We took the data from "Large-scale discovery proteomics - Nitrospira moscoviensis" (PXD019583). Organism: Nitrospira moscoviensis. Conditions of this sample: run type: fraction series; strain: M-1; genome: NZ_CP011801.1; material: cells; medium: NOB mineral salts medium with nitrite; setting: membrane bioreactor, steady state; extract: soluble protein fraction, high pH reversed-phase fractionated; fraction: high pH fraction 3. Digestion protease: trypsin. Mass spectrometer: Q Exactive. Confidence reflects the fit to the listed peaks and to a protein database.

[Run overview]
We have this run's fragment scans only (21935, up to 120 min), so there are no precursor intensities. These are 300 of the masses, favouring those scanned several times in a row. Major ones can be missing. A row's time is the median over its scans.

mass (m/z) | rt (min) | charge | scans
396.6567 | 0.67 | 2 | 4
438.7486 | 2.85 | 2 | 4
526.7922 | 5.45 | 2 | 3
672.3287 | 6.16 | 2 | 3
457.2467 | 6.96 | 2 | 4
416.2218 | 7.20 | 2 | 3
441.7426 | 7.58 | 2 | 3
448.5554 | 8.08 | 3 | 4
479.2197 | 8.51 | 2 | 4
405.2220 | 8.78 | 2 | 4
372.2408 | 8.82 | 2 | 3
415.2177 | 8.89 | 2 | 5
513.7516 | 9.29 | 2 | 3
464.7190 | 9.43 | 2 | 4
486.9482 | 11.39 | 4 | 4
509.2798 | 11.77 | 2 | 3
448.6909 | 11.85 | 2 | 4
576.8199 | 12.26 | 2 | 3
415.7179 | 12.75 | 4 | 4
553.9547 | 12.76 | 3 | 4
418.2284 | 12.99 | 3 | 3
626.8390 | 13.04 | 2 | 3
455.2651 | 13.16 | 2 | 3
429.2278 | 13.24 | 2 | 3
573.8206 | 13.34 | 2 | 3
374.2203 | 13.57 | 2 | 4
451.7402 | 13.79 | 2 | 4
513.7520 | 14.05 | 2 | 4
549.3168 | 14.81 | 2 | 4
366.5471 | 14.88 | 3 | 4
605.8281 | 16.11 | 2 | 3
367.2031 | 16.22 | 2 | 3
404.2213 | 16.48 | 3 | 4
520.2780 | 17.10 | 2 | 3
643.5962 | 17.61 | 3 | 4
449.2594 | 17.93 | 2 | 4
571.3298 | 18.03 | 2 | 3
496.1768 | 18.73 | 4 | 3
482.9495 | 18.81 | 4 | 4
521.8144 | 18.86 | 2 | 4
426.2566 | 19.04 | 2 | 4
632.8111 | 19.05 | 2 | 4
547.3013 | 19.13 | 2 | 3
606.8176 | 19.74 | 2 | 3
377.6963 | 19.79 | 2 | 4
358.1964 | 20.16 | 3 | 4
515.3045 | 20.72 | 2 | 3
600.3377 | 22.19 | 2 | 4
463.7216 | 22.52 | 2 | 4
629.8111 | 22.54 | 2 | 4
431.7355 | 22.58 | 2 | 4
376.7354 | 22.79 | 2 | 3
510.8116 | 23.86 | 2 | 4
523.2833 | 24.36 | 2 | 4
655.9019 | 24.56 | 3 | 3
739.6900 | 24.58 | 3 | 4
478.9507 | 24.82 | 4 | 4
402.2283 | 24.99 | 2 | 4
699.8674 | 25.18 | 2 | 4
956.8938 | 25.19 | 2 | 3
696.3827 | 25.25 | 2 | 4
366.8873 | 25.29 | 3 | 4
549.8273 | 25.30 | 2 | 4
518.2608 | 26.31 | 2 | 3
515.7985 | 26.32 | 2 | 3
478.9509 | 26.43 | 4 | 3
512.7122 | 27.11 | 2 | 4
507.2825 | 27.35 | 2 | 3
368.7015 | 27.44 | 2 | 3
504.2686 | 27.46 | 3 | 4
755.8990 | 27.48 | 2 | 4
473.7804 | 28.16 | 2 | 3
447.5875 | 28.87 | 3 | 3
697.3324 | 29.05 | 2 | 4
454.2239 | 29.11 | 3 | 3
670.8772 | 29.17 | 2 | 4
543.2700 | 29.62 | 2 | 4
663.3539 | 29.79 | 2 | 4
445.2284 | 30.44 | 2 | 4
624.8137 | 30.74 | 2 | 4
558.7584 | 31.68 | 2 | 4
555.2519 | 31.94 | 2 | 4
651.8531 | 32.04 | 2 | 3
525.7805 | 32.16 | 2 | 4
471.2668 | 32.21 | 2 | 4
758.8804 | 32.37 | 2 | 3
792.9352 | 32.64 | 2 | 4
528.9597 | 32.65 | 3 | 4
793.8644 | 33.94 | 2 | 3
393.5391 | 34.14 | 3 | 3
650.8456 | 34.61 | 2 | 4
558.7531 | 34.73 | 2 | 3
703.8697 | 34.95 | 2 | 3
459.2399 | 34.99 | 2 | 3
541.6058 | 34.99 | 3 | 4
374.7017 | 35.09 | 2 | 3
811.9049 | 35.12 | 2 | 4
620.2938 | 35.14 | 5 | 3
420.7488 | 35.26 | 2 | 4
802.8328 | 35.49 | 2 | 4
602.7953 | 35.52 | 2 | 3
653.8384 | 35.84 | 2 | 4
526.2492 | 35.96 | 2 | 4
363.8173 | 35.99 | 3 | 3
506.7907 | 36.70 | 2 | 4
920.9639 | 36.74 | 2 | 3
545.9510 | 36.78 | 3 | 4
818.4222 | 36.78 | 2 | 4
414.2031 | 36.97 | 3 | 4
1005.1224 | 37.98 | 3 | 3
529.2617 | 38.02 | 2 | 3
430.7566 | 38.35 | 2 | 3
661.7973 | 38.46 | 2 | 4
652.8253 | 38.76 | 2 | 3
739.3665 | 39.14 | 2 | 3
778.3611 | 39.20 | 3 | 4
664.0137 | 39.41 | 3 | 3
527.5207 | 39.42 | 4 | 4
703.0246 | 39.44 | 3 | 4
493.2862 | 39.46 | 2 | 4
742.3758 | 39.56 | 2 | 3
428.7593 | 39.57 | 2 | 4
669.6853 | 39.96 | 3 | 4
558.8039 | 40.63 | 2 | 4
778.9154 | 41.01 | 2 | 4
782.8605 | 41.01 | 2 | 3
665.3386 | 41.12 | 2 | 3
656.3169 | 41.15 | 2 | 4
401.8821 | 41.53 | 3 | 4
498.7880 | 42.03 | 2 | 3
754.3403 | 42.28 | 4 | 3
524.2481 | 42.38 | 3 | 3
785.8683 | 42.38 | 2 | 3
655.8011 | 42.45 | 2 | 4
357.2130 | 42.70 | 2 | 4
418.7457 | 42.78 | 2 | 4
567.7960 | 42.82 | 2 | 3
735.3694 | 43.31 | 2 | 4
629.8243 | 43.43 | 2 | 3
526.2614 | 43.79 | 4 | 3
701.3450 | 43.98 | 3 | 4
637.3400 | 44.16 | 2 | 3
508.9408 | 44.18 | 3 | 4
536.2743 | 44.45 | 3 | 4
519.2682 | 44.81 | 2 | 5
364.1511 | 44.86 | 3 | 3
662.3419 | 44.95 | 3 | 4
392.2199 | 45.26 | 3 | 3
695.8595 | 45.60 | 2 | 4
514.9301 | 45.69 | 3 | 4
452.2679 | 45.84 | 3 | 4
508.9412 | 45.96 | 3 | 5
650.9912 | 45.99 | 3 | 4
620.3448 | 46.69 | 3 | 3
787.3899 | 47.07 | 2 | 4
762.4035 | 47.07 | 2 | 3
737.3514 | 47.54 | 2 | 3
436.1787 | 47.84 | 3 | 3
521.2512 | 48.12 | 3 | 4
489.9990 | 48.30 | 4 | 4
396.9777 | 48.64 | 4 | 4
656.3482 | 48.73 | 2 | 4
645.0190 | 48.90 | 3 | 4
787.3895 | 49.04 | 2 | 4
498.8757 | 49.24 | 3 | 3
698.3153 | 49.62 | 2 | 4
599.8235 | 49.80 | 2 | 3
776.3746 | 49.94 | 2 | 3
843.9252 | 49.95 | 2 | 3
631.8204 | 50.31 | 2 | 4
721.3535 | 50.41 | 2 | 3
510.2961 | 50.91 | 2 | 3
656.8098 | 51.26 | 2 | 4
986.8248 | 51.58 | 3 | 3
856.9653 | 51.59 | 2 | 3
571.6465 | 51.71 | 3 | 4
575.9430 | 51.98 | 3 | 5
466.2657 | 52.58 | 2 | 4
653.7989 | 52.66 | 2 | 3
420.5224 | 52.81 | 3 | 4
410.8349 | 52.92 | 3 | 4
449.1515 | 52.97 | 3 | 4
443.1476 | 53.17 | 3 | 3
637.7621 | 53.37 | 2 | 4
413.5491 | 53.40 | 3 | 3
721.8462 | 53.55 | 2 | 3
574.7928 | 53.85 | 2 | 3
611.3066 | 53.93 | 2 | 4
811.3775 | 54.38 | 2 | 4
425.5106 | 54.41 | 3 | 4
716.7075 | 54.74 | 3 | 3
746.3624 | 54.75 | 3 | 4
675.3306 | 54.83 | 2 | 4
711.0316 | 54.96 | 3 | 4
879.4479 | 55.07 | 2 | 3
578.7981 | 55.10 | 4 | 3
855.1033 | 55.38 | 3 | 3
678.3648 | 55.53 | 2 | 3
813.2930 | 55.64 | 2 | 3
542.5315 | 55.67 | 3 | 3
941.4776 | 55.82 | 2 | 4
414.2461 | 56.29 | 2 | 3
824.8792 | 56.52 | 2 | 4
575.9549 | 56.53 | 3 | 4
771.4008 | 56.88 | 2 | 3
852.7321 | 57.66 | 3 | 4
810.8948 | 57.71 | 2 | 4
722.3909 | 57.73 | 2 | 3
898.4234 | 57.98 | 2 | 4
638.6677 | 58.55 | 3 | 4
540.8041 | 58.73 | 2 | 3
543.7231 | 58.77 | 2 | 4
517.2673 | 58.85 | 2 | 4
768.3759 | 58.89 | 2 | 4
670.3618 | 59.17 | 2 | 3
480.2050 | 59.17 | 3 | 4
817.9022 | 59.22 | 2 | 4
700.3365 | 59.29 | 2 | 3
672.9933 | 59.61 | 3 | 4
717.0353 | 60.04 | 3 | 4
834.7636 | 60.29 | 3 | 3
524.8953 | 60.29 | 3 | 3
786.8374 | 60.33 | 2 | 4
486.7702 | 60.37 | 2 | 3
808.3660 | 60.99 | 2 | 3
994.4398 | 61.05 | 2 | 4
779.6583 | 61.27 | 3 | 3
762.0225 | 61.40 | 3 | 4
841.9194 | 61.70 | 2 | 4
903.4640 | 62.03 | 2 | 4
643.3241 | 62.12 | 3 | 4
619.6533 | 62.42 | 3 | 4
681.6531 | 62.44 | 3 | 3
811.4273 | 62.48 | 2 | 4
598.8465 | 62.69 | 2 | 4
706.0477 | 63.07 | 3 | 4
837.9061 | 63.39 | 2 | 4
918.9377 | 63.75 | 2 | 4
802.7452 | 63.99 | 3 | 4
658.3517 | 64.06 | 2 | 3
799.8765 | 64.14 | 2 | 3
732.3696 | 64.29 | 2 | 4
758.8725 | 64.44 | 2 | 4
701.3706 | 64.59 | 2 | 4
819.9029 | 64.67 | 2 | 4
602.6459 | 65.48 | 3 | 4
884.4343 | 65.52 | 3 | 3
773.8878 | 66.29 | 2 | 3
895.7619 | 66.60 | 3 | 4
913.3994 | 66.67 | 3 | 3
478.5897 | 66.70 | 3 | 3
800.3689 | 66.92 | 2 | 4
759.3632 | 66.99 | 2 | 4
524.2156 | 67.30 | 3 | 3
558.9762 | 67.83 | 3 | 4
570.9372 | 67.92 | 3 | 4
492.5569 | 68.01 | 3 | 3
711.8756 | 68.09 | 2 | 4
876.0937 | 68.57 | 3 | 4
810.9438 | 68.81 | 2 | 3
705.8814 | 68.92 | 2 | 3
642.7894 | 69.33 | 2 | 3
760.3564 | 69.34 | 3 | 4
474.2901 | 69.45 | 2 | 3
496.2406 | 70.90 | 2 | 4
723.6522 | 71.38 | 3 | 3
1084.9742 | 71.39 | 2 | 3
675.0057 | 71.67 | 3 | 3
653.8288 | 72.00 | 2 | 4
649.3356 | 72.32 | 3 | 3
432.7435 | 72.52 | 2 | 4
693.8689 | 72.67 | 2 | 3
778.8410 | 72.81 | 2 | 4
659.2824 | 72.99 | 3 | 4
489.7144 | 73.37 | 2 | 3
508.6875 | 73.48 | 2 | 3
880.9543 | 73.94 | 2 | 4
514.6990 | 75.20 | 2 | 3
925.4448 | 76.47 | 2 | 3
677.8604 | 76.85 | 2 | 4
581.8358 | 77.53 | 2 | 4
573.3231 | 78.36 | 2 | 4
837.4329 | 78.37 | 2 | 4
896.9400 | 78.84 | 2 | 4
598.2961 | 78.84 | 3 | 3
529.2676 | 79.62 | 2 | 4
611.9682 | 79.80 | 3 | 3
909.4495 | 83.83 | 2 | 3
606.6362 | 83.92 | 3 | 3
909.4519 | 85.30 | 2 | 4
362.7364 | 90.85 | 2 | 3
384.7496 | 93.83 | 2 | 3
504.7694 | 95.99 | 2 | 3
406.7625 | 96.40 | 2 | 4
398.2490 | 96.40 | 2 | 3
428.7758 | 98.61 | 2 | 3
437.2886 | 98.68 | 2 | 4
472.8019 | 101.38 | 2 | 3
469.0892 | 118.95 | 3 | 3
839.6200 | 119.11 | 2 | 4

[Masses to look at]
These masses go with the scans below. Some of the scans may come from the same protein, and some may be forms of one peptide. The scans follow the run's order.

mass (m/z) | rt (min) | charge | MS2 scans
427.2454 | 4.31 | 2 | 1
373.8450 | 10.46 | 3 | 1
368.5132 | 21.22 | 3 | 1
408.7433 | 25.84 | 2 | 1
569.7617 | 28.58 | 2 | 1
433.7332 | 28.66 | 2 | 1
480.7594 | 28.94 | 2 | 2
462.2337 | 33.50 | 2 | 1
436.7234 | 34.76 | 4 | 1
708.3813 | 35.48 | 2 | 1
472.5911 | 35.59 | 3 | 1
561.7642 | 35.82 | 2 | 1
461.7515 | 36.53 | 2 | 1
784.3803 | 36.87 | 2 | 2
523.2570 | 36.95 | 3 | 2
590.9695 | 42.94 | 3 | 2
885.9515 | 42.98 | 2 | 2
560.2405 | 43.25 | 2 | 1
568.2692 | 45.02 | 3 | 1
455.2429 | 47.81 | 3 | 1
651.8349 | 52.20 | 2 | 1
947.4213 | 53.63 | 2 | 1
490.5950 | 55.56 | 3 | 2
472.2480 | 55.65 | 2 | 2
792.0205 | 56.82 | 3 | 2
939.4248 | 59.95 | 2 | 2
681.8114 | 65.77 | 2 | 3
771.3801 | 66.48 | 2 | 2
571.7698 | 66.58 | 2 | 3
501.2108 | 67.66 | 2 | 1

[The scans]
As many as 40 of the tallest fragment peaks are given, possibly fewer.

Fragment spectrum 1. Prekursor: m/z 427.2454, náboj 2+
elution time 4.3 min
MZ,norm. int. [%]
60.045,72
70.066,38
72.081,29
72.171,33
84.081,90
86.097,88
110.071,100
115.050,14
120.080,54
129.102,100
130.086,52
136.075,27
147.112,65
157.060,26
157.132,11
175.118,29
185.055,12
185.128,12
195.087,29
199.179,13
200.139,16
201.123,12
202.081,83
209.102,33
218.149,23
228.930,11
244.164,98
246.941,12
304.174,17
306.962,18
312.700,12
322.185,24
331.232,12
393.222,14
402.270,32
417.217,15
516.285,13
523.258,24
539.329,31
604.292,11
Putative peptide: SNIHALAK
Estimated confidence: near certain
From: Aspartate carbamoyltransferase (pyrB, A0A0K2GFI1)
Ions assigned:
mz,ion
60.045,a1+
84.081,imm K-NH3
86.097,imm L/I
110.071,imm H
129.102,y1-H2O+
130.086,y1-NH3+
147.112,y1+
157.132,internal-AL-CO
185.055,b2-NH3+
185.128,internal-AL
200.139,y2-H2O+
201.123,y2-NH3+
202.081,b2+
209.102,internal-HA
218.149,y2+
322.185,internal-IHA
331.232,y3+
393.222,internal-HALA
402.270,y4+
523.258,b5+
539.329,y5+

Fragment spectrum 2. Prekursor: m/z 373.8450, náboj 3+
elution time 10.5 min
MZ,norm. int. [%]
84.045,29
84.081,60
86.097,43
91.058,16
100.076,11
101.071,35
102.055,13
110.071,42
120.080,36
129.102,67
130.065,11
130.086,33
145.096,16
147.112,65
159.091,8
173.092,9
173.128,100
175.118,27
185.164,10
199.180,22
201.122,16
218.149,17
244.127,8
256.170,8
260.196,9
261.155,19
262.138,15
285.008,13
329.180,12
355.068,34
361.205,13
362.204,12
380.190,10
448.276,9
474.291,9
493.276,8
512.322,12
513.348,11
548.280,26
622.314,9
Putative peptide: M(+15.99)NVHEFQAK
Estimated confidence: near certain
From: Succinate--CoA ligase [ADP-forming] subunit beta (sucC, A0A0K2G945)
Ions assigned:
mz,ion
84.045,imm E-H2O
84.081,imm K-NH3
101.071,imm Q
102.055,imm E
110.071,imm H
120.080,imm F
129.102,y1-H2O+
130.086,y1-NH3+
147.112,y1+
201.122,y2-NH3+
218.149,y2+
329.180,y3-NH3+
380.190,y6++
493.276,y4+
622.314,y5+

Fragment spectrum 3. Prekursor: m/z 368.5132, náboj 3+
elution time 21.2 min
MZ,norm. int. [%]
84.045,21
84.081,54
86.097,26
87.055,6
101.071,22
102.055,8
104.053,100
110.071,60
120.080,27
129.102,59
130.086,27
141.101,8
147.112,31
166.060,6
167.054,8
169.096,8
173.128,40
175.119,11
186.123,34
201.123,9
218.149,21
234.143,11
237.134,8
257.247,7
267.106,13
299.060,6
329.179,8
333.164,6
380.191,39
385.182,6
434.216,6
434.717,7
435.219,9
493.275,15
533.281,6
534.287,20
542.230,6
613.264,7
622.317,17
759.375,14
Against scan 2, the neutral mass is about 16.00 Da lighter. Recurring here: scan 2's y1+, y2+, y4+, y5+ and y6++.
Putative peptide: MNVHEFQAK
Estimated confidence: near certain
From: Succinate--CoA ligase [ADP-forming] subunit beta (sucC, A0A0K2G945)
Ions assigned:
mz,ion
84.045,imm E-H2O
84.081,imm K-NH3
87.055,imm N
101.071,imm Q
102.055,imm E
104.053,imm M
110.071,imm H
120.080,imm F
129.102,y1-H2O+
130.086,y1-NH3+
147.112,y1+
201.123,y2-NH3+
218.149,y2+
237.134,internal-VH
267.106,internal-HE
329.179,y3-NH3+
380.191,y6++
493.275,y4+
542.230,internal-HEFQ
622.317,y5+
759.375,y6+

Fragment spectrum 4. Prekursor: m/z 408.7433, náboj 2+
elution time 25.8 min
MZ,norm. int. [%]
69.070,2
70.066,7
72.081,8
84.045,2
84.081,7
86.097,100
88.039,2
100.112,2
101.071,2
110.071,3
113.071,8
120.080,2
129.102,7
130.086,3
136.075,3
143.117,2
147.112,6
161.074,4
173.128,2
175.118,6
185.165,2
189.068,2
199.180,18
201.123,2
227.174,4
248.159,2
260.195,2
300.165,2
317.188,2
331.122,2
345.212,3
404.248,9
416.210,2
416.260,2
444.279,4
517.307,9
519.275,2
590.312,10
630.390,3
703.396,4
Putative peptide: LLADSGLK
Estimated confidence: near certain
From: Succinate--CoA ligase [ADP-forming] subunit beta (sucC, A0A0K2G945)
Ions assigned:
mz,ion
84.081,imm K-NH3
86.097,imm L/I
88.039,imm D
129.102,y1-H2O+
130.086,y1-NH3+
147.112,y1+
199.180,a2+
227.174,b2+
260.195,y2+
331.122,internal-ADSG
404.248,y4+
519.275,y5+
590.312,y6+
703.396,y7+

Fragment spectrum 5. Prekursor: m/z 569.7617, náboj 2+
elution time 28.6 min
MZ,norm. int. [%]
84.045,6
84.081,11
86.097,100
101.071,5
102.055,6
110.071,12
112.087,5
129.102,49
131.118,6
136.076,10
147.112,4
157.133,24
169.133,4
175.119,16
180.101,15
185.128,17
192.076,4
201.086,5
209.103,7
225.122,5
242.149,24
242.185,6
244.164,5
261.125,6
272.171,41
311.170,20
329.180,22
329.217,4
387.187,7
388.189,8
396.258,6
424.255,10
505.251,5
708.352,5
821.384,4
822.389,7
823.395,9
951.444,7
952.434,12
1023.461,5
Putative peptide: LM(+15.99)AEAGYDPR
Estimated confidence: very likely
From: Putative Peptidase M48, Ste24p (NITMOv2_3322, A0A0K2GFH7)
Ions assigned:
mz,ion
84.045,imm E-H2O
86.097,imm L/I
102.055,imm E
112.087,imm R-NH3
136.076,imm Y
175.119,y1+
261.125,b2+
272.171,y2+

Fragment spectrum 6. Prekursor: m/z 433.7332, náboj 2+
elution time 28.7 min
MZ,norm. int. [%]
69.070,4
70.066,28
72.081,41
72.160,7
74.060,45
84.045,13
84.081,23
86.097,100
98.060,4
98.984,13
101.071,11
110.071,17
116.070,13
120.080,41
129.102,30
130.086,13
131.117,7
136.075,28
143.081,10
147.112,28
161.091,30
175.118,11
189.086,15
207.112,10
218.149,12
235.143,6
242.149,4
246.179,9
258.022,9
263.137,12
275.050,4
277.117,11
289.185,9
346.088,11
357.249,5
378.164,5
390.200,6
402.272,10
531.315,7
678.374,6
Putative peptide: TSFELAAK
Estimated confidence: near certain
From: Aspartate carbamoyltransferase (pyrB, A0A0K2GFI1)
Ions assigned:
mz,ion
74.060,a1+
84.045,imm E-H2O
84.081,imm K-NH3
86.097,imm L/I
120.080,imm F
129.102,y1-H2O+
130.086,y1-NH3+
143.081,internal-AA
147.112,y1+
161.091,a2+
189.086,b2+
218.149,y2+
277.117,internal-FE
289.185,y3+
390.200,internal-FEL
402.272,y4+
531.315,y5+
678.374,y6+

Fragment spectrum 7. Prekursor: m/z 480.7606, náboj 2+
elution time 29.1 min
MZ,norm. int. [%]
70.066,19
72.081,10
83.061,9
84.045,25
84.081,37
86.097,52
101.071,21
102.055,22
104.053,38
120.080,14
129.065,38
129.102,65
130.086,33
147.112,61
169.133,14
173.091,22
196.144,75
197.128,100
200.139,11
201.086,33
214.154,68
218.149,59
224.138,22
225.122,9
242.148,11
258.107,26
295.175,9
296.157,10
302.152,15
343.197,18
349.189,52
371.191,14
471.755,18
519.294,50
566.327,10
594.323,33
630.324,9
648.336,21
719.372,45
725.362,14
Putative peptide: QIAEGIMAK
Estimated confidence: near certain
From: Elongation factor G (fusA, A0A0K2G9I2)
Ions assigned:
mz,ion
84.045,imm E-H2O
84.081,imm K-NH3
86.097,imm L/I
101.071,a1+
102.055,imm E
104.053,imm M
129.102,y1-H2O+
130.086,y1-NH3+
147.112,y1+
173.091,internal-AE-CO
200.139,y2-H2O+
201.086,internal-AE
214.154,a2+
218.149,y2+
224.138,b2-H2O+
225.122,b2-NH3+
242.148,b2+
258.107,internal-AEG
295.175,b3-H2O+
296.157,b3-NH3+
302.152,internal-GIM
349.189,y3+
371.191,internal-IAEG
471.755,precursor-H2O++
519.294,y5+
594.323,b6-H2O+
630.324,y6-H2O+
648.336,y6+
719.372,y7+
725.362,b7-H2O+

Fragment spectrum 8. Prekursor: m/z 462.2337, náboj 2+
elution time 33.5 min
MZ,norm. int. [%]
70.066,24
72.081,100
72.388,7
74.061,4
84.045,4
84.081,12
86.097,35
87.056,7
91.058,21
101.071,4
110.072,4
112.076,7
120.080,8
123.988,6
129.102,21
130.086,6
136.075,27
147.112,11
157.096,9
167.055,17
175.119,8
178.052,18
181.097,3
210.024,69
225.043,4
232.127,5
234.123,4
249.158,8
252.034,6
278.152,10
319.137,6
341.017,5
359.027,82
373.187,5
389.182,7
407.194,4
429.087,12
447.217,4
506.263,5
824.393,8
Putative peptide: VGNFVEMK
Estimated confidence: near certain
From: Bifunctional protein GlmU (glmU, A0A0K2GFU2)
Ions assigned:
mz,ion
72.081,imm V
84.045,imm E-H2O
84.081,imm K-NH3
87.056,imm N
120.080,imm F
129.102,a2+
130.086,y1-NH3+
147.112,y1+
157.096,b2+
278.152,y2+
319.137,internal-GNF
389.182,y3-H2O+
407.194,y3+
506.263,y4+
824.393,y7+

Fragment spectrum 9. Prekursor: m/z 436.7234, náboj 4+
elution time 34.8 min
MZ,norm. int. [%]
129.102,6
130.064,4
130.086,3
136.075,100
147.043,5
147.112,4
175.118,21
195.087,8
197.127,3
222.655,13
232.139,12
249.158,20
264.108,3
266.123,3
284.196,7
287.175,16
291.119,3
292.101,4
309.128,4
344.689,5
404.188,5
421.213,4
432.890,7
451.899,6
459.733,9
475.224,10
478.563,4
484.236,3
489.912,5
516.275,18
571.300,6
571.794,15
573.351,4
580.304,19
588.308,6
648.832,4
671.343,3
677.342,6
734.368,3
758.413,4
Putative peptide: YLNGHQLTEDEIRR
Estimated confidence: near certain
From: Elongation factor G (fusA, A0A0K2G9I2)
Ions assigned:
mz,ion
136.075,imm Y
175.118,y1+
195.087,internal-GH
222.655,y3++
249.158,a2+
266.123,internal-HQ
287.175,y4++
309.128,internal-NGH
344.689,y5++
432.890,y10+++
451.899,y11+++
459.733,y7++
489.912,y12+++
516.275,y8++
571.300,y9-H2O++
571.794,y9-NH3++
580.304,y9++
648.832,y10++
671.343,y5-NH3+
677.342,y11++
734.368,y12++

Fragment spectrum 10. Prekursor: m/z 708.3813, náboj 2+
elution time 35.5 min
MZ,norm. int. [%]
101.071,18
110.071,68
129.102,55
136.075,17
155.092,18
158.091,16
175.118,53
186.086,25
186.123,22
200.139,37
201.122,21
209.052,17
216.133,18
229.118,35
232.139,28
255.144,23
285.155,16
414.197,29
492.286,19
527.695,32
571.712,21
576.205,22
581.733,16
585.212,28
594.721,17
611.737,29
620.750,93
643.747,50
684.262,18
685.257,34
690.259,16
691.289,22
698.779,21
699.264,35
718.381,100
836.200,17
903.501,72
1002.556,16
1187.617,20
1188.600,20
Putative peptide: VEANVGKPEVAFR
Estimated confidence: near certain
From: Elongation factor G (fusA, A0A0K2G9I2)
Ions assigned:
mz,ion
158.091,y1-NH3+
175.118,y1+
201.122,a2+
229.118,b2+
285.155,internal-ANV
414.197,b4+
492.286,y4+
718.381,y6+
903.501,y8+
1002.556,y9+

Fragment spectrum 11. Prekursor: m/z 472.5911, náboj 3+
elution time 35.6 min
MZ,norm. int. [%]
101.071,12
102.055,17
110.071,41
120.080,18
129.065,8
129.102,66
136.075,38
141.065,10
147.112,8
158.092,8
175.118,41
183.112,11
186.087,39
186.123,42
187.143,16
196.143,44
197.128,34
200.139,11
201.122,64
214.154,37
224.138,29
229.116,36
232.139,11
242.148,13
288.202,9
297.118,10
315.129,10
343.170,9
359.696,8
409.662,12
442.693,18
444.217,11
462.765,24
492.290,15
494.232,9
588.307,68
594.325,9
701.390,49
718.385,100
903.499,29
The same neutral mass as scan 10, at another charge and at about the same time. The peaks in common include scan 10's b2+, y1+, y4+, y6+ and y8+.
Putative peptide: VEANVGKPEVAFR
Estimated confidence: very likely
From: Elongation factor G (fusA, A0A0K2G9I2)
Ions assigned:
mz,ion
102.055,imm E
120.080,imm F
158.092,y1-NH3+
175.118,y1+
201.122,a2+
229.116,b2+
297.118,internal-EAN-H2O
315.129,internal-EAN
359.696,y6++
492.290,y4+
594.325,y11++
718.385,y6+
903.499,y8+

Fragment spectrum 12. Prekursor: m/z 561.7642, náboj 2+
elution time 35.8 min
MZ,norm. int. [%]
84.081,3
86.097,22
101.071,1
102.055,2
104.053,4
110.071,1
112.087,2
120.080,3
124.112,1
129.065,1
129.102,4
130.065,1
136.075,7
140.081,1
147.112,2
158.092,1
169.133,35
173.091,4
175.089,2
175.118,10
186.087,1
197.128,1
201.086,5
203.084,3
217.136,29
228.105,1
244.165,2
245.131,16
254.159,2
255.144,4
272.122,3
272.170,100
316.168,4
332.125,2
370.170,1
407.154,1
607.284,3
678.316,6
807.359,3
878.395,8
Against scan 5, the neutral mass is about 16.00 Da lighter. Recurring here: scan 5's y1+ and y2+. Moved by the same mass: scan 5's b2+ to 245.131.
Putative peptide: LMAEAGYDPR
Estimated confidence: near certain
From: Putative Peptidase M48, Ste24p (NITMOv2_3322, A0A0K2GFH7)
Ions assigned:
mz,ion
86.097,imm L/I
101.071,internal-AG-CO
102.055,imm E
104.053,imm M
112.087,imm R-NH3
129.065,internal-AG
136.075,imm Y
158.092,y1-NH3+
173.091,internal-AE-CO
175.089,internal-MA-CO
175.118,y1+
201.086,internal-AE
203.084,internal-MA
217.136,a2+
245.131,b2+
254.159,y2-H2O+
255.144,y2-NH3+
272.122,internal-AEA
272.170,y2+
316.168,b3+
332.125,internal-MAE
370.170,y3-NH3+
407.154,internal-AGYD
607.284,y5+
678.316,y6+
807.359,y7+
878.395,y8+

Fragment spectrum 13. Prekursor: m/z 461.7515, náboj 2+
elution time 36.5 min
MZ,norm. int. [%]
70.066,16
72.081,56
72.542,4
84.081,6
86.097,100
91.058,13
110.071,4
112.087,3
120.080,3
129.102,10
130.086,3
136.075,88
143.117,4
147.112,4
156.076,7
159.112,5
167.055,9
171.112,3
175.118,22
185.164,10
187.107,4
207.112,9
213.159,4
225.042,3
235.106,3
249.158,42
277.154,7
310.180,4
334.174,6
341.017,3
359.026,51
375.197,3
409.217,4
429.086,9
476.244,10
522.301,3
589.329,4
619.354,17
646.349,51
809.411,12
Putative peptide: LYGLTAER
Estimated confidence: near certain
From: Aspartate carbamoyltransferase (pyrB, A0A0K2GFI1)
Ions assigned:
mz,ion
86.097,imm L/I
112.087,imm R-NH3
136.075,imm Y
143.117,internal-GL-CO
171.112,internal-GL
175.118,y1+
249.158,a2+
277.154,b2+
334.174,b3+
375.197,y3+
476.244,y4+
589.329,y5+
646.349,y6+
809.411,y7+

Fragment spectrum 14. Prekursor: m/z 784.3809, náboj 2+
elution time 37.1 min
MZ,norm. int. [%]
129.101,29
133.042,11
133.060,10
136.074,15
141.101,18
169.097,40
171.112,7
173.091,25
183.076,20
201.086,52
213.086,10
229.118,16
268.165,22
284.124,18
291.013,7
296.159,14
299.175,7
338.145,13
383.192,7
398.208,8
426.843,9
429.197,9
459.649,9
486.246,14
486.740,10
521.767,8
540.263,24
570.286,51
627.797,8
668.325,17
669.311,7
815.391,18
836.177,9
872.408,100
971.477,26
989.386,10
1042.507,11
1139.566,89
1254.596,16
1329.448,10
Putative peptide: EAIDPAVGFQGHNGR
Estimated confidence: near certain
From: Succinate--CoA ligase [ADP-forming] subunit beta (sucC, A0A0K2G945)
Ions assigned:
mz,ion
141.101,internal-PA-CO
169.097,internal-PA
171.112,internal-AV
173.091,a2+
183.076,b2-H2O+
201.086,b2+
213.086,internal-DP
229.118,internal-ID
268.165,internal-PAV
284.124,internal-DPA
296.159,b3-H2O+
383.192,internal-DPAV
429.197,b4+
486.246,y9++
521.767,y10++
540.263,y5+
570.286,y11++
627.797,y12++
668.325,y6+
815.391,y7+
872.408,y8+
971.477,y9+
1042.507,y10+
1139.566,y11+
1254.596,y12+

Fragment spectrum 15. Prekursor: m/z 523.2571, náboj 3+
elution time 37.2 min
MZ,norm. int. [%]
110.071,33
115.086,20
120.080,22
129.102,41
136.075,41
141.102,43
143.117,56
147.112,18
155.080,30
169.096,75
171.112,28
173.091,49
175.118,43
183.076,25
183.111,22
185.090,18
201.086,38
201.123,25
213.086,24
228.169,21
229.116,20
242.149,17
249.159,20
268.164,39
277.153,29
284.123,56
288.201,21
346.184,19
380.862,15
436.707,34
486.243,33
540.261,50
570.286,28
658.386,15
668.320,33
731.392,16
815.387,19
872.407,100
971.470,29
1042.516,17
Same neutral mass as scan 14, at another charge and at about the same time. Recurring here: that scan's y5+, y6+, y7+, y8+, y9+, y9++, y10+ and y11++.
Putative peptide: EAIDPAVGFQGHNGR
Estimated confidence: near certain
From: Succinate--CoA ligase [ADP-forming] subunit beta (sucC, A0A0K2G945)
Ions assigned:
mz,ion
110.071,imm H
120.080,imm F
141.102,internal-PA-CO
143.117,internal-AV-CO
169.096,internal-PA
171.112,internal-AV
173.091,a2+
175.118,y1+
183.076,b2-H2O+
185.090,internal-DP-CO
201.086,b2+
201.123,internal-ID-CO
213.086,internal-DP
229.116,internal-ID
268.164,internal-PAV
284.123,internal-DPA
346.184,y3+
436.707,y8++
486.243,y9++
540.261,y5+
570.286,y11++
668.320,y6+
815.387,y7+
872.407,y8+
971.470,y9+
1042.516,y10+

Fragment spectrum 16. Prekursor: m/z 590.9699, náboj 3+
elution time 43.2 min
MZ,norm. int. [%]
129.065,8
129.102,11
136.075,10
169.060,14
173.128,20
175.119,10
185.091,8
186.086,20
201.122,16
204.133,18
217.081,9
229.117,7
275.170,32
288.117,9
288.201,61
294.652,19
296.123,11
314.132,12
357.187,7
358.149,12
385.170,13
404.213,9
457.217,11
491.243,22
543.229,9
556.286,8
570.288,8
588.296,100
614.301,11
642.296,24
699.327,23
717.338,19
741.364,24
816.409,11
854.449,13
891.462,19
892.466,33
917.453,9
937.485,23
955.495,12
Putative peptide: GQYGHVVLTVEPSEAGK
Estimated confidence: near certain
From: Elongation factor G (fusA, A0A0K2G9I2)
Ions assigned:
mz,ion
129.065,internal-AG
129.102,y1-H2O+
136.075,imm Y
169.060,b2-NH3+
173.128,internal-TV-CO
185.091,internal-PS
186.086,b2+
201.122,internal-TV
204.133,y2+
217.081,internal-SE
229.117,internal-VE
275.170,y3+
288.117,internal-SEA
294.652,y6++
296.123,internal-EPS-H2O
314.132,internal-EPS
358.149,internal-YGH
385.170,internal-PSEA
404.213,y4+
457.217,internal-YGHV
491.243,y5+
543.229,b5+
570.288,y6-H2O+
588.296,y6+
614.301,a6+
642.296,b6+
699.327,y7-H2O+
717.338,y7+
741.364,b7+
816.409,y8+
854.449,b8+
917.453,y9+
937.485,b9-H2O+
955.495,b9+

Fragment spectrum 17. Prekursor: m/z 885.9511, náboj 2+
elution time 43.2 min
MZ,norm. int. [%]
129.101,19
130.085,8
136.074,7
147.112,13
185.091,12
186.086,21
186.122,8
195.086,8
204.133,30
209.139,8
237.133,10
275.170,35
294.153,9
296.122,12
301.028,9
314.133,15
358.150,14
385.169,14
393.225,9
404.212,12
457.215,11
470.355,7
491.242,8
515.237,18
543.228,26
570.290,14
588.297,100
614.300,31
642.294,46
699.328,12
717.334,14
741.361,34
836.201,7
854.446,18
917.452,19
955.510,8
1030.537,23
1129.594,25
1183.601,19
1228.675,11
The same neutral mass as scan 16, at another charge and at about the same time. The peaks in common include that scan's b8+, y2+, y3+, y4+, y5+, y6+, y7+ and y9+.
Putative peptide: GQYGHVVLTVEPSEAGK
Estimated confidence: near certain
From: Elongation factor G (fusA, A0A0K2G9I2)
Ions assigned:
mz,ion
129.101,y1-H2O+
130.085,y1-NH3+
136.074,imm Y
147.112,y1+
185.091,internal-PS
186.086,b2+
186.122,y2-H2O+
195.086,internal-GH
204.133,y2+
209.139,internal-HV-CO
237.133,internal-HV
275.170,y3+
294.153,internal-GHV
296.122,internal-EPS-H2O
314.133,internal-EPS
358.150,internal-YGH
385.169,internal-PSEA
393.225,internal-GHVV
404.212,y4+
457.215,internal-YGHV
491.242,y5+
515.237,a5+
543.228,b5+
570.290,y6-H2O+
588.297,y6+
614.300,a6+
642.294,b6+
699.328,y7-H2O+
717.334,y7+
741.361,b7+
854.446,b8+
917.452,y9+
1030.537,y10+
1129.594,y11+
1183.601,b11+
1228.675,y12+

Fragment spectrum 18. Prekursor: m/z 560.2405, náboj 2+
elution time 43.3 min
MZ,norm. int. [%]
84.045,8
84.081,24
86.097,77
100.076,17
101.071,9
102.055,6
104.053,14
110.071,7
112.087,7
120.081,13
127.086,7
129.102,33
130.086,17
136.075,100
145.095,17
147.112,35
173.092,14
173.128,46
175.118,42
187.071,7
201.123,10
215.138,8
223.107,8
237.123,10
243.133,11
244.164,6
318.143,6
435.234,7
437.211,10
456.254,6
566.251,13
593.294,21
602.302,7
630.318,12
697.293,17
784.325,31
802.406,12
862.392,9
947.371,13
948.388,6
Putative peptide: ATYSMEFDR
Estimated confidence: near certain
From: Elongation factor G (fusA, A0A0K2G9I2)
Ions assigned:
mz,ion
84.045,imm E-H2O
102.055,imm E
104.053,imm M
112.087,imm R-NH3
120.081,imm F
136.075,imm Y
145.095,a2+
173.092,b2+
175.118,y1+
318.143,b3-H2O+
437.211,y3+
566.251,y4+
697.293,y5+
784.325,y6+

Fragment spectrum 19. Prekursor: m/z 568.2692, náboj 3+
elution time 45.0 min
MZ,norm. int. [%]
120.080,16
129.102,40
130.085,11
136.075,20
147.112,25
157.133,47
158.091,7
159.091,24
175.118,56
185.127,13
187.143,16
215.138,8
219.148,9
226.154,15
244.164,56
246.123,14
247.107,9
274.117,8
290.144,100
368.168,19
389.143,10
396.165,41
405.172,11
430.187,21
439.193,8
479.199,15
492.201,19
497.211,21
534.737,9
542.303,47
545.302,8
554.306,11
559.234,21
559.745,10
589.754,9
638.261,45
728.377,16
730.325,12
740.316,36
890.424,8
Putative peptide: M(+15.99)SKPTIRPM(+15.99)HSDDR
Estimated confidence: toss-up
From: Putative N-acetyltransferase (NITMOv2_0525, A0A0K2G7M0), if the peptide is right
Ions assigned:
mz,ion
158.091,y1-NH3+
175.118,y1+
290.144,y2+
405.172,y3+
492.201,y4+

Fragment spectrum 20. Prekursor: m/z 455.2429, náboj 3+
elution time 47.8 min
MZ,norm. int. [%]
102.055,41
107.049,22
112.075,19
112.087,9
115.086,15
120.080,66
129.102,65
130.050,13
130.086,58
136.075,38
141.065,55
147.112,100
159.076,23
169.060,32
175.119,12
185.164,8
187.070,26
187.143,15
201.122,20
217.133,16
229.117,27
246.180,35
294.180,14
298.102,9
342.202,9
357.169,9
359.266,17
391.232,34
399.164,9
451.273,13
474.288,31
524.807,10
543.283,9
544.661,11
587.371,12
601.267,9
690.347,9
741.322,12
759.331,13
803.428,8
Putative peptide: EGEFRGTIDLVK
Estimated confidence: near certain
From: Elongation factor G (fusA, A0A0K2G9I2)
Ions assigned:
mz,ion
102.055,a1+
112.087,imm R-NH3
120.080,imm F
129.102,y1-H2O+
130.086,y1-NH3+
147.112,y1+
159.076,a2+
169.060,b2-H2O+
187.070,b2+
201.122,internal-ID-CO
229.117,internal-ID
246.180,y2+
298.102,b3-H2O+
342.202,internal-IDL
359.266,y3+
451.273,y8++
474.288,y4+
524.807,y9++
587.371,y5+
601.267,b5-H2O+
759.331,b7-H2O+

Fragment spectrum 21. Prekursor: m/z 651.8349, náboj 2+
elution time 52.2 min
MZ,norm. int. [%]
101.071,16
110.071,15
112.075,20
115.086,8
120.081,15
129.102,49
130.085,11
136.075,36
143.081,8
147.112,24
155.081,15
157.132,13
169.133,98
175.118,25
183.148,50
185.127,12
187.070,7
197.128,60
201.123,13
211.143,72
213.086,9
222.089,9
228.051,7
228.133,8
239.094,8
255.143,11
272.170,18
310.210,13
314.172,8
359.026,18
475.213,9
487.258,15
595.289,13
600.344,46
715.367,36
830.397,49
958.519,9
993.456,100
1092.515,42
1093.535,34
Putative peptide: LPVYDDLSQPR
Estimated confidence: near certain
From: Uncharacterized protein (NITMOv2_4758, A0A0K2GKH1)
Ions assigned:
mz,ion
101.071,imm Q
136.075,imm Y
169.133,internal-PV-CO
175.118,y1+
183.148,a2+
197.128,internal-PV
201.123,internal-LS
211.143,b2+
255.143,y2-NH3+
272.170,y2+
310.210,b3+
475.213,internal-PVYD
487.258,y4+
595.289,y10++
600.344,y5+
715.367,y6+
830.397,y7+
993.456,y8+
1092.515,y9+

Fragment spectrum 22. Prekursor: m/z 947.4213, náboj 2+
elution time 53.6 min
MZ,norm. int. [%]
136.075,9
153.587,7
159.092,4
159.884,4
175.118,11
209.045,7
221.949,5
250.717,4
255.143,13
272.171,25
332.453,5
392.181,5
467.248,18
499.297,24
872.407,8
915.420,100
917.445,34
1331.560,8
Putative peptide: ATYSM(+15.99)EFDRYDQVPR
Estimated confidence: very likely
From: Elongation factor G (fusA, A0A0K2G9I2)
Ions assigned:
mz,ion
136.075,imm Y
175.118,y1+
255.143,y2-NH3+
272.171,y2+
467.248,y7++
499.297,y4+
915.420,precursor-CH4SO++
1331.560,b11-CH4SO+

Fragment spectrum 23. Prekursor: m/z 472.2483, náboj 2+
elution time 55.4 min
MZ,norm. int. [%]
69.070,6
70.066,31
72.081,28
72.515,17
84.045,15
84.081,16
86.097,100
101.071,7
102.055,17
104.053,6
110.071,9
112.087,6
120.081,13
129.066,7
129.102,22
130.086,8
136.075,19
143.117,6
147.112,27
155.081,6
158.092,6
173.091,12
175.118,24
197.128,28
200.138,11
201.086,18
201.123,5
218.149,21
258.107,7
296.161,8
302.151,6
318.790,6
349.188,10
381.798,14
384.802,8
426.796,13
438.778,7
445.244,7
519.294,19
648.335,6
Compared with scan 7, this peptide measures about 17.02 Da lighter. Shared peaks include scan 7's y1+, y2+, y3+, y5+ and y6+.
Putative peptide: (-17.03)-QIAEGIMAK
Estimated confidence: near certain
From: Elongation factor G (fusA, A0A0K2G9I2)
Ions assigned:
mz,ion
84.045,a1+
84.081,imm K-NH3
86.097,imm L/I
101.071,imm Q
102.055,imm E
104.053,imm M
129.102,y1-H2O+
130.086,y1-NH3+
147.112,y1+
173.091,internal-AE-CO
197.128,a2+
200.138,y2-H2O+
201.086,internal-AE
201.123,y2-NH3+
218.149,y2+
258.107,internal-AEG
296.161,b3+
302.151,internal-GIM
349.188,y3+
445.244,y4-NH3+
519.294,y5+
648.335,y6+

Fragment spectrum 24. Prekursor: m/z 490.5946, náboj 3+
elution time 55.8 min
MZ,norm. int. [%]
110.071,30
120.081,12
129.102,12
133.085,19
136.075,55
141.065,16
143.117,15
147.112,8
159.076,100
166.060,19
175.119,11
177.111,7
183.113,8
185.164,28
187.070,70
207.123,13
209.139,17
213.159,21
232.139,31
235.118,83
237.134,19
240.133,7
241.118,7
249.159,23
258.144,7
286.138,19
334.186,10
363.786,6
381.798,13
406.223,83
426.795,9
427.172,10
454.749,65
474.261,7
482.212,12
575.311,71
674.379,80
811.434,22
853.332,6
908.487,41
Putative peptide: DAVLYPHVTLEGR
Estimated confidence: near certain
From: Bifunctional protein GlmU (glmU, A0A0K2GFU2)
Ions assigned:
mz,ion
110.071,imm H
136.075,imm Y
159.076,a2+
175.119,y1+
185.164,internal-VL-CO
187.070,b2+
207.123,internal-PH-CO
209.139,internal-HV-CO
213.159,internal-VL
232.139,y2+
235.118,internal-PH
237.134,internal-HV
258.144,a3+
286.138,b3+
334.186,internal-PHV
406.223,y7++
454.749,y8++
474.261,y4+
575.311,y5+
674.379,y6+
811.434,y7+
908.487,y8+

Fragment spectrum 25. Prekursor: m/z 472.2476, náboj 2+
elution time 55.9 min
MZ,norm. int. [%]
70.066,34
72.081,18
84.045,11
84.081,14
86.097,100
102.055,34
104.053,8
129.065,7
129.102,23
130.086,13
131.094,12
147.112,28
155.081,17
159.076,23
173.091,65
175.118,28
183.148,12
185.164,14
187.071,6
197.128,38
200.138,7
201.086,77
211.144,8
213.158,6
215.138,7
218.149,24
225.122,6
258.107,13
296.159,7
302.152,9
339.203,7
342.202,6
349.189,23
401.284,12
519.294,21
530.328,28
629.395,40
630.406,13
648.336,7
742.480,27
The same precursor as scan 23 and at about the same time. Shared peaks include scan 23's b3+, y1+, y2+, y3+, y5+ and y6+.
Putative peptide: (-17.03)-QIAEGIMAK
Estimated confidence: near certain
From: Elongation factor G (fusA, A0A0K2G9I2)
Ions assigned:
mz,ion
84.045,a1+
84.081,imm K-NH3
86.097,imm L/I
102.055,imm E
104.053,imm M
129.102,y1-H2O+
130.086,y1-NH3+
147.112,y1+
197.128,a2+
200.138,y2-H2O+
218.149,y2+
225.122,b2+
258.107,internal-AEG
296.159,b3+
302.152,internal-GIM
349.189,y3+
519.294,y5+
648.336,y6+
Likely co-fragmented peptide: AEIVELLR (2+, m/z 471.78): y1+ 175.118, b2+ 201.086, y3+ 401.284, y4+ 530.328, y5+ 629.395, y6+ 742.480

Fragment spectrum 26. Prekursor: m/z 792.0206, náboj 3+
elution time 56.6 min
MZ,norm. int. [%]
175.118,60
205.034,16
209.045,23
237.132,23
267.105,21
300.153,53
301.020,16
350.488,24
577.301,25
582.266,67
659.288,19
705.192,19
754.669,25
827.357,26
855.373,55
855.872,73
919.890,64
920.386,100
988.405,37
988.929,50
Putative peptide: LGEVHEGAATMDWMEQERER
Estimated confidence: very likely
From: Elongation factor G (fusA, A0A0K2G9I2)
Ions assigned:
mz,ion
175.118,y1+
237.132,internal-VH
267.105,internal-HE
300.153,b3+
582.266,y8++
855.373,y14++
855.872,y14++ M+1
919.890,y15++
920.386,y15++ M+1
988.405,y16++

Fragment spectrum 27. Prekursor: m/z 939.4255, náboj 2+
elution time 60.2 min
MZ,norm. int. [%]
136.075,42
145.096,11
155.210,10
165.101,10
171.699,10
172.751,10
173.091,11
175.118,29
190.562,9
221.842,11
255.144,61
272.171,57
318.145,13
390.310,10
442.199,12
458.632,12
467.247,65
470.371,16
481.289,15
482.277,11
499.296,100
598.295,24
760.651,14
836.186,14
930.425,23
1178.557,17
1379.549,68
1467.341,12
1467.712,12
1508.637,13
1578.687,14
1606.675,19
Against scan 22, this peptide measures about 15.99 Da lighter. The peaks in common include that scan's y1+, y2+, y4+ and y7++.
Putative peptide: ATYSMEFDRYDQVPR
Estimated confidence: very likely
From: Elongation factor G (fusA, A0A0K2G9I2)
Ions assigned:
mz,ion
136.075,imm Y
145.096,a2+
173.091,b2+
175.118,y1+
255.144,y2-NH3+
272.171,y2+
318.145,b3-H2O+
467.247,y7++
481.289,y4-H2O+
499.296,y4+
598.295,y9++
930.425,precursor-H2O++
1178.557,y9-NH3+
1379.549,b11+
1578.687,a13+
1606.675,b13+

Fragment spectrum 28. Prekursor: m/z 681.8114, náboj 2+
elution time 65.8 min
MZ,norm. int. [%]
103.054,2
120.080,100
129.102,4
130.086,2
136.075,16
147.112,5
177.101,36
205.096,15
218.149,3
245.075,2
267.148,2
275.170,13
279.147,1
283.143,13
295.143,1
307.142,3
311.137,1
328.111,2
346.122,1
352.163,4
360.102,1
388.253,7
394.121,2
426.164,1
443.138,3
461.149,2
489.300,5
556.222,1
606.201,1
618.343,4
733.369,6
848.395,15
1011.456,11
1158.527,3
Putative peptide: GFFYDDETLGAK
Estimated confidence: near certain
From: Elongation factor G (fusA, A0A0K2G9I2)
Ions assigned:
mz,ion
120.080,imm F
129.102,y1-H2O+
130.086,y1-NH3+
136.075,imm Y
147.112,y1+
177.101,a2+
205.096,b2+
218.149,y2+
245.075,internal-DE
267.148,internal-FF-CO
275.170,y3+
283.143,internal-FY-CO
295.143,internal-FF
311.137,internal-FY
328.111,internal-DET-H2O
346.122,internal-DET
352.163,b3+
360.102,internal-DDE
388.253,y4+
394.121,internal-YDD
426.164,internal-FYD
461.149,internal-DDET
489.300,y5+
618.343,y6+
733.369,y7+
848.395,y8+
1011.456,y9+
1158.527,y10+

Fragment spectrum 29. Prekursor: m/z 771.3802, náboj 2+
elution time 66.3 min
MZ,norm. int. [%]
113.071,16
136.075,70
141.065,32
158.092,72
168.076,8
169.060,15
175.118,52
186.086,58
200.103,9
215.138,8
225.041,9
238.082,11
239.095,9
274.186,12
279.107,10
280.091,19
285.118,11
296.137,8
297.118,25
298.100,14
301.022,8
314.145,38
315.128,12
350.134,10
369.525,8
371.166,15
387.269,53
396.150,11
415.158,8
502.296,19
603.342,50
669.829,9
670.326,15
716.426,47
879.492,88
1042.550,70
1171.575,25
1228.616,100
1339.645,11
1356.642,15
Putative peptide: NAQGEYYLTDIVR
Estimated confidence: near certain
From: Bifunctional protein GlmU (glmU, A0A0K2GFU2)
Ions assigned:
mz,ion
136.075,imm Y
158.092,a2+
168.076,b2-H2O+
169.060,b2-NH3+
175.118,y1+
186.086,b2+
200.103,internal-AQ
215.138,internal-LT
274.186,y2+
296.137,b3-H2O+
297.118,b3-NH3+
314.145,b3+
315.128,internal-QGE
350.134,internal-GEY
371.166,b4+
387.269,y3+
502.296,y4+
603.342,y5+
669.829,y11-H2O++
670.326,y11-NH3++
716.426,y6+
879.492,y7+
1042.550,y8+
1228.616,y10+
1339.645,y11-NH3+

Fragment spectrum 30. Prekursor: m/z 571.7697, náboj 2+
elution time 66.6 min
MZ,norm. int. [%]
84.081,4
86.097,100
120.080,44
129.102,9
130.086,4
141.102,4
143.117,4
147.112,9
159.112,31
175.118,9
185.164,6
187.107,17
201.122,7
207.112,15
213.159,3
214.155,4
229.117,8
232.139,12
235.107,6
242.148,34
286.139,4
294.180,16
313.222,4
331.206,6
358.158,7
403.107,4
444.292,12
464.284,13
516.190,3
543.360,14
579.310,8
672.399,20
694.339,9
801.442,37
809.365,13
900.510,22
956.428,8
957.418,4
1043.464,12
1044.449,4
Putative peptide: VSFDDN(+0.98)GLFK
Estimated confidence: near certain
From: Succinate--CoA ligase [ADP-forming] subunit beta (sucC, A0A0K2G945)
Ions assigned:
mz,ion
84.081,imm K-NH3
86.097,imm L/I
120.080,imm F
129.102,y1-H2O+
130.086,y1-NH3+
147.112,y1+
159.112,a2+
187.107,b2+
207.112,internal-SF-CO
235.107,internal-SF
286.139,internal-N(+0.98)GL
294.180,y2+
403.107,internal-DDN(+0.98)G
464.284,y4+
579.310,y5+
694.339,y6+
809.365,y7+
956.428,y8+
1043.464,y9+

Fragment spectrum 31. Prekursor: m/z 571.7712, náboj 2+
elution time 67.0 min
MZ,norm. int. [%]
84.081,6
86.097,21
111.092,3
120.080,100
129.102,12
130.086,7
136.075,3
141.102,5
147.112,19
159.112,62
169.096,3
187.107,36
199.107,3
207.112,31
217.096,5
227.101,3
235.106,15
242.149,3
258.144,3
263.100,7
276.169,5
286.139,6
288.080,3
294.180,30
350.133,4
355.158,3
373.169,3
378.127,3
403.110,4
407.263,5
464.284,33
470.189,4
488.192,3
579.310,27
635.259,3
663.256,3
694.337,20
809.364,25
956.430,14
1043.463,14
The same precursor as scan 30 and at about the same time. The peaks in common include scan 30's y1+, y2+, y4+, y5+, y6+, y7+, y8+ and y9+.
Putative peptide: VSFDDN(+0.98)GLFK
Estimated confidence: near certain
From: Succinate--CoA ligase [ADP-forming] subunit beta (sucC, A0A0K2G945)
Ions assigned:
mz,ion
84.081,imm K-NH3
86.097,imm L/I
120.080,imm F
129.102,y1-H2O+
130.086,y1-NH3+
147.112,y1+
159.112,a2+
169.096,b2-H2O+
187.107,b2+
207.112,internal-SF-CO
217.096,internal-SF-H2O
235.106,internal-SF
263.100,internal-FD
276.169,y2-H2O+
286.139,internal-N(+0.98)GL
288.080,internal-DN(+0.98)G
294.180,y2+
350.133,internal-SFD
378.127,internal-FDD
403.110,internal-DDN(+0.98)G
407.263,y3+
464.284,y4+
579.310,y5+
694.337,y6+
809.364,y7+
956.430,y8+
1043.463,y9+

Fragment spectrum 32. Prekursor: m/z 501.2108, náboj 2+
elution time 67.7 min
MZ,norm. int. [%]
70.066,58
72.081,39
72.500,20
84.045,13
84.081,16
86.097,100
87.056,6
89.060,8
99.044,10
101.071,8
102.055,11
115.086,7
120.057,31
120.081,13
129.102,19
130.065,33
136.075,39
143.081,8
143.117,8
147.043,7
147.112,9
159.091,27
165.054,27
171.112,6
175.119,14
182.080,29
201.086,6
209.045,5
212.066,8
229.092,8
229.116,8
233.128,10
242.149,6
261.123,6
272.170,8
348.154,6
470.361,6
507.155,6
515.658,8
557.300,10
Putative peptide: no reliable match

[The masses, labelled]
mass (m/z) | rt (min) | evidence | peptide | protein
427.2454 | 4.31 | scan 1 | SNIHALAK | pyrB
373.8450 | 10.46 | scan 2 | M(+15.99)NVHEFQAK | sucC
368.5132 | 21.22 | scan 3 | MNVHEFQAK | sucC
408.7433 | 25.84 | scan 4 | LLADSGLK | sucC
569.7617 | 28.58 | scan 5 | LM(+15.99)AEAGYDPR | Putative Peptidase M48, Ste24p (A0A0K2GFH7)
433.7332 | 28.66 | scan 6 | TSFELAAK | pyrB
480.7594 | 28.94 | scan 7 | QIAEGIMAK | fusA
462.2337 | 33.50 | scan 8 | VGNFVEMK | glmU
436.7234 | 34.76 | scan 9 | YLNGHQLTEDEIRR | fusA
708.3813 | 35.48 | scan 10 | VEANVGKPEVAFR | fusA
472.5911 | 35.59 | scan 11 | VEANVGKPEVAFR | fusA
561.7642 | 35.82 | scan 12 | LMAEAGYDPR | Putative Peptidase M48, Ste24p (A0A0K2GFH7)
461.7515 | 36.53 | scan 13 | LYGLTAER | pyrB
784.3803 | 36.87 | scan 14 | EAIDPAVGFQGHNGR | sucC
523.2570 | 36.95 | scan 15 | EAIDPAVGFQGHNGR | sucC
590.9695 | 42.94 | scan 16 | GQYGHVVLTVEPSEAGK | fusA
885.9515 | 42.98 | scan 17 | GQYGHVVLTVEPSEAGK | fusA
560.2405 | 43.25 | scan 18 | ATYSMEFDR | fusA
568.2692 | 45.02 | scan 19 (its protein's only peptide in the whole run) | M(+15.99)SKPTIRPM(+15.99)HSDDR (uncertain) | Putative N-acetyltransferase (A0A0K2G7M0), if the peptide is right (rests on one peptide)
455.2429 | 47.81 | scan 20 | EGEFRGTIDLVK | fusA
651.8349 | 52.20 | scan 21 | LPVYDDLSQPR | Uncharacterized protein (A0A0K2GKH1)
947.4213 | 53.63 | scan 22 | ATYSM(+15.99)EFDRYDQVPR | fusA
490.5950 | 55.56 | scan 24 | DAVLYPHVTLEGR | glmU
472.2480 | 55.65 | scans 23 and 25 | (-17.03)-QIAEGIMAK | fusA
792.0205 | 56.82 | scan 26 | LGEVHEGAATMDWMEQERER | fusA
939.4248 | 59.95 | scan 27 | ATYSMEFDRYDQVPR | fusA
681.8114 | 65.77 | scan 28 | GFFYDDETLGAK | fusA
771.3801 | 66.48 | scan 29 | NAQGEYYLTDIVR | glmU
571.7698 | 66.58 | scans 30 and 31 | VSFDDN(+0.98)GLFK | sucC
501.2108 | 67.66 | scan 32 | unassigned | -

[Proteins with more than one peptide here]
- Scans 1, 6 and 13: 3 peptides of Aspartate carbamoyltransferase (pyrB, A0A0K2GFI1). These scans cover residues 61-68, 173-180 and 243-250 of its 306 residues.
- Scans 2, 3, 4, 14, 15, 30 and 31: 4 peptides of Succinate--CoA ligase [ADP-forming] subunit beta (sucC, A0A0K2G945). These scans cover residues 1-9, 147-161, 219-228 and 363-370 of its 392 residues.
- Scans 7, 9, 10, 11, 16, 17, 18, 20, 22, 23, 25, 26, 27 and 28: 9 peptides of Elongation factor G (fusA, A0A0K2G9I2). These scans cover residues 40-59, 169-180, 183-194, 230-243, 471-483, 504-520 and 666-689 of its 693 residues.
- Scans 8, 24 and 29: 3 peptides of Bifunctional protein GlmU (glmU, A0A0K2GFU2). These scans cover residues 218-230, 298-310 and 371-378 of its 521 residues.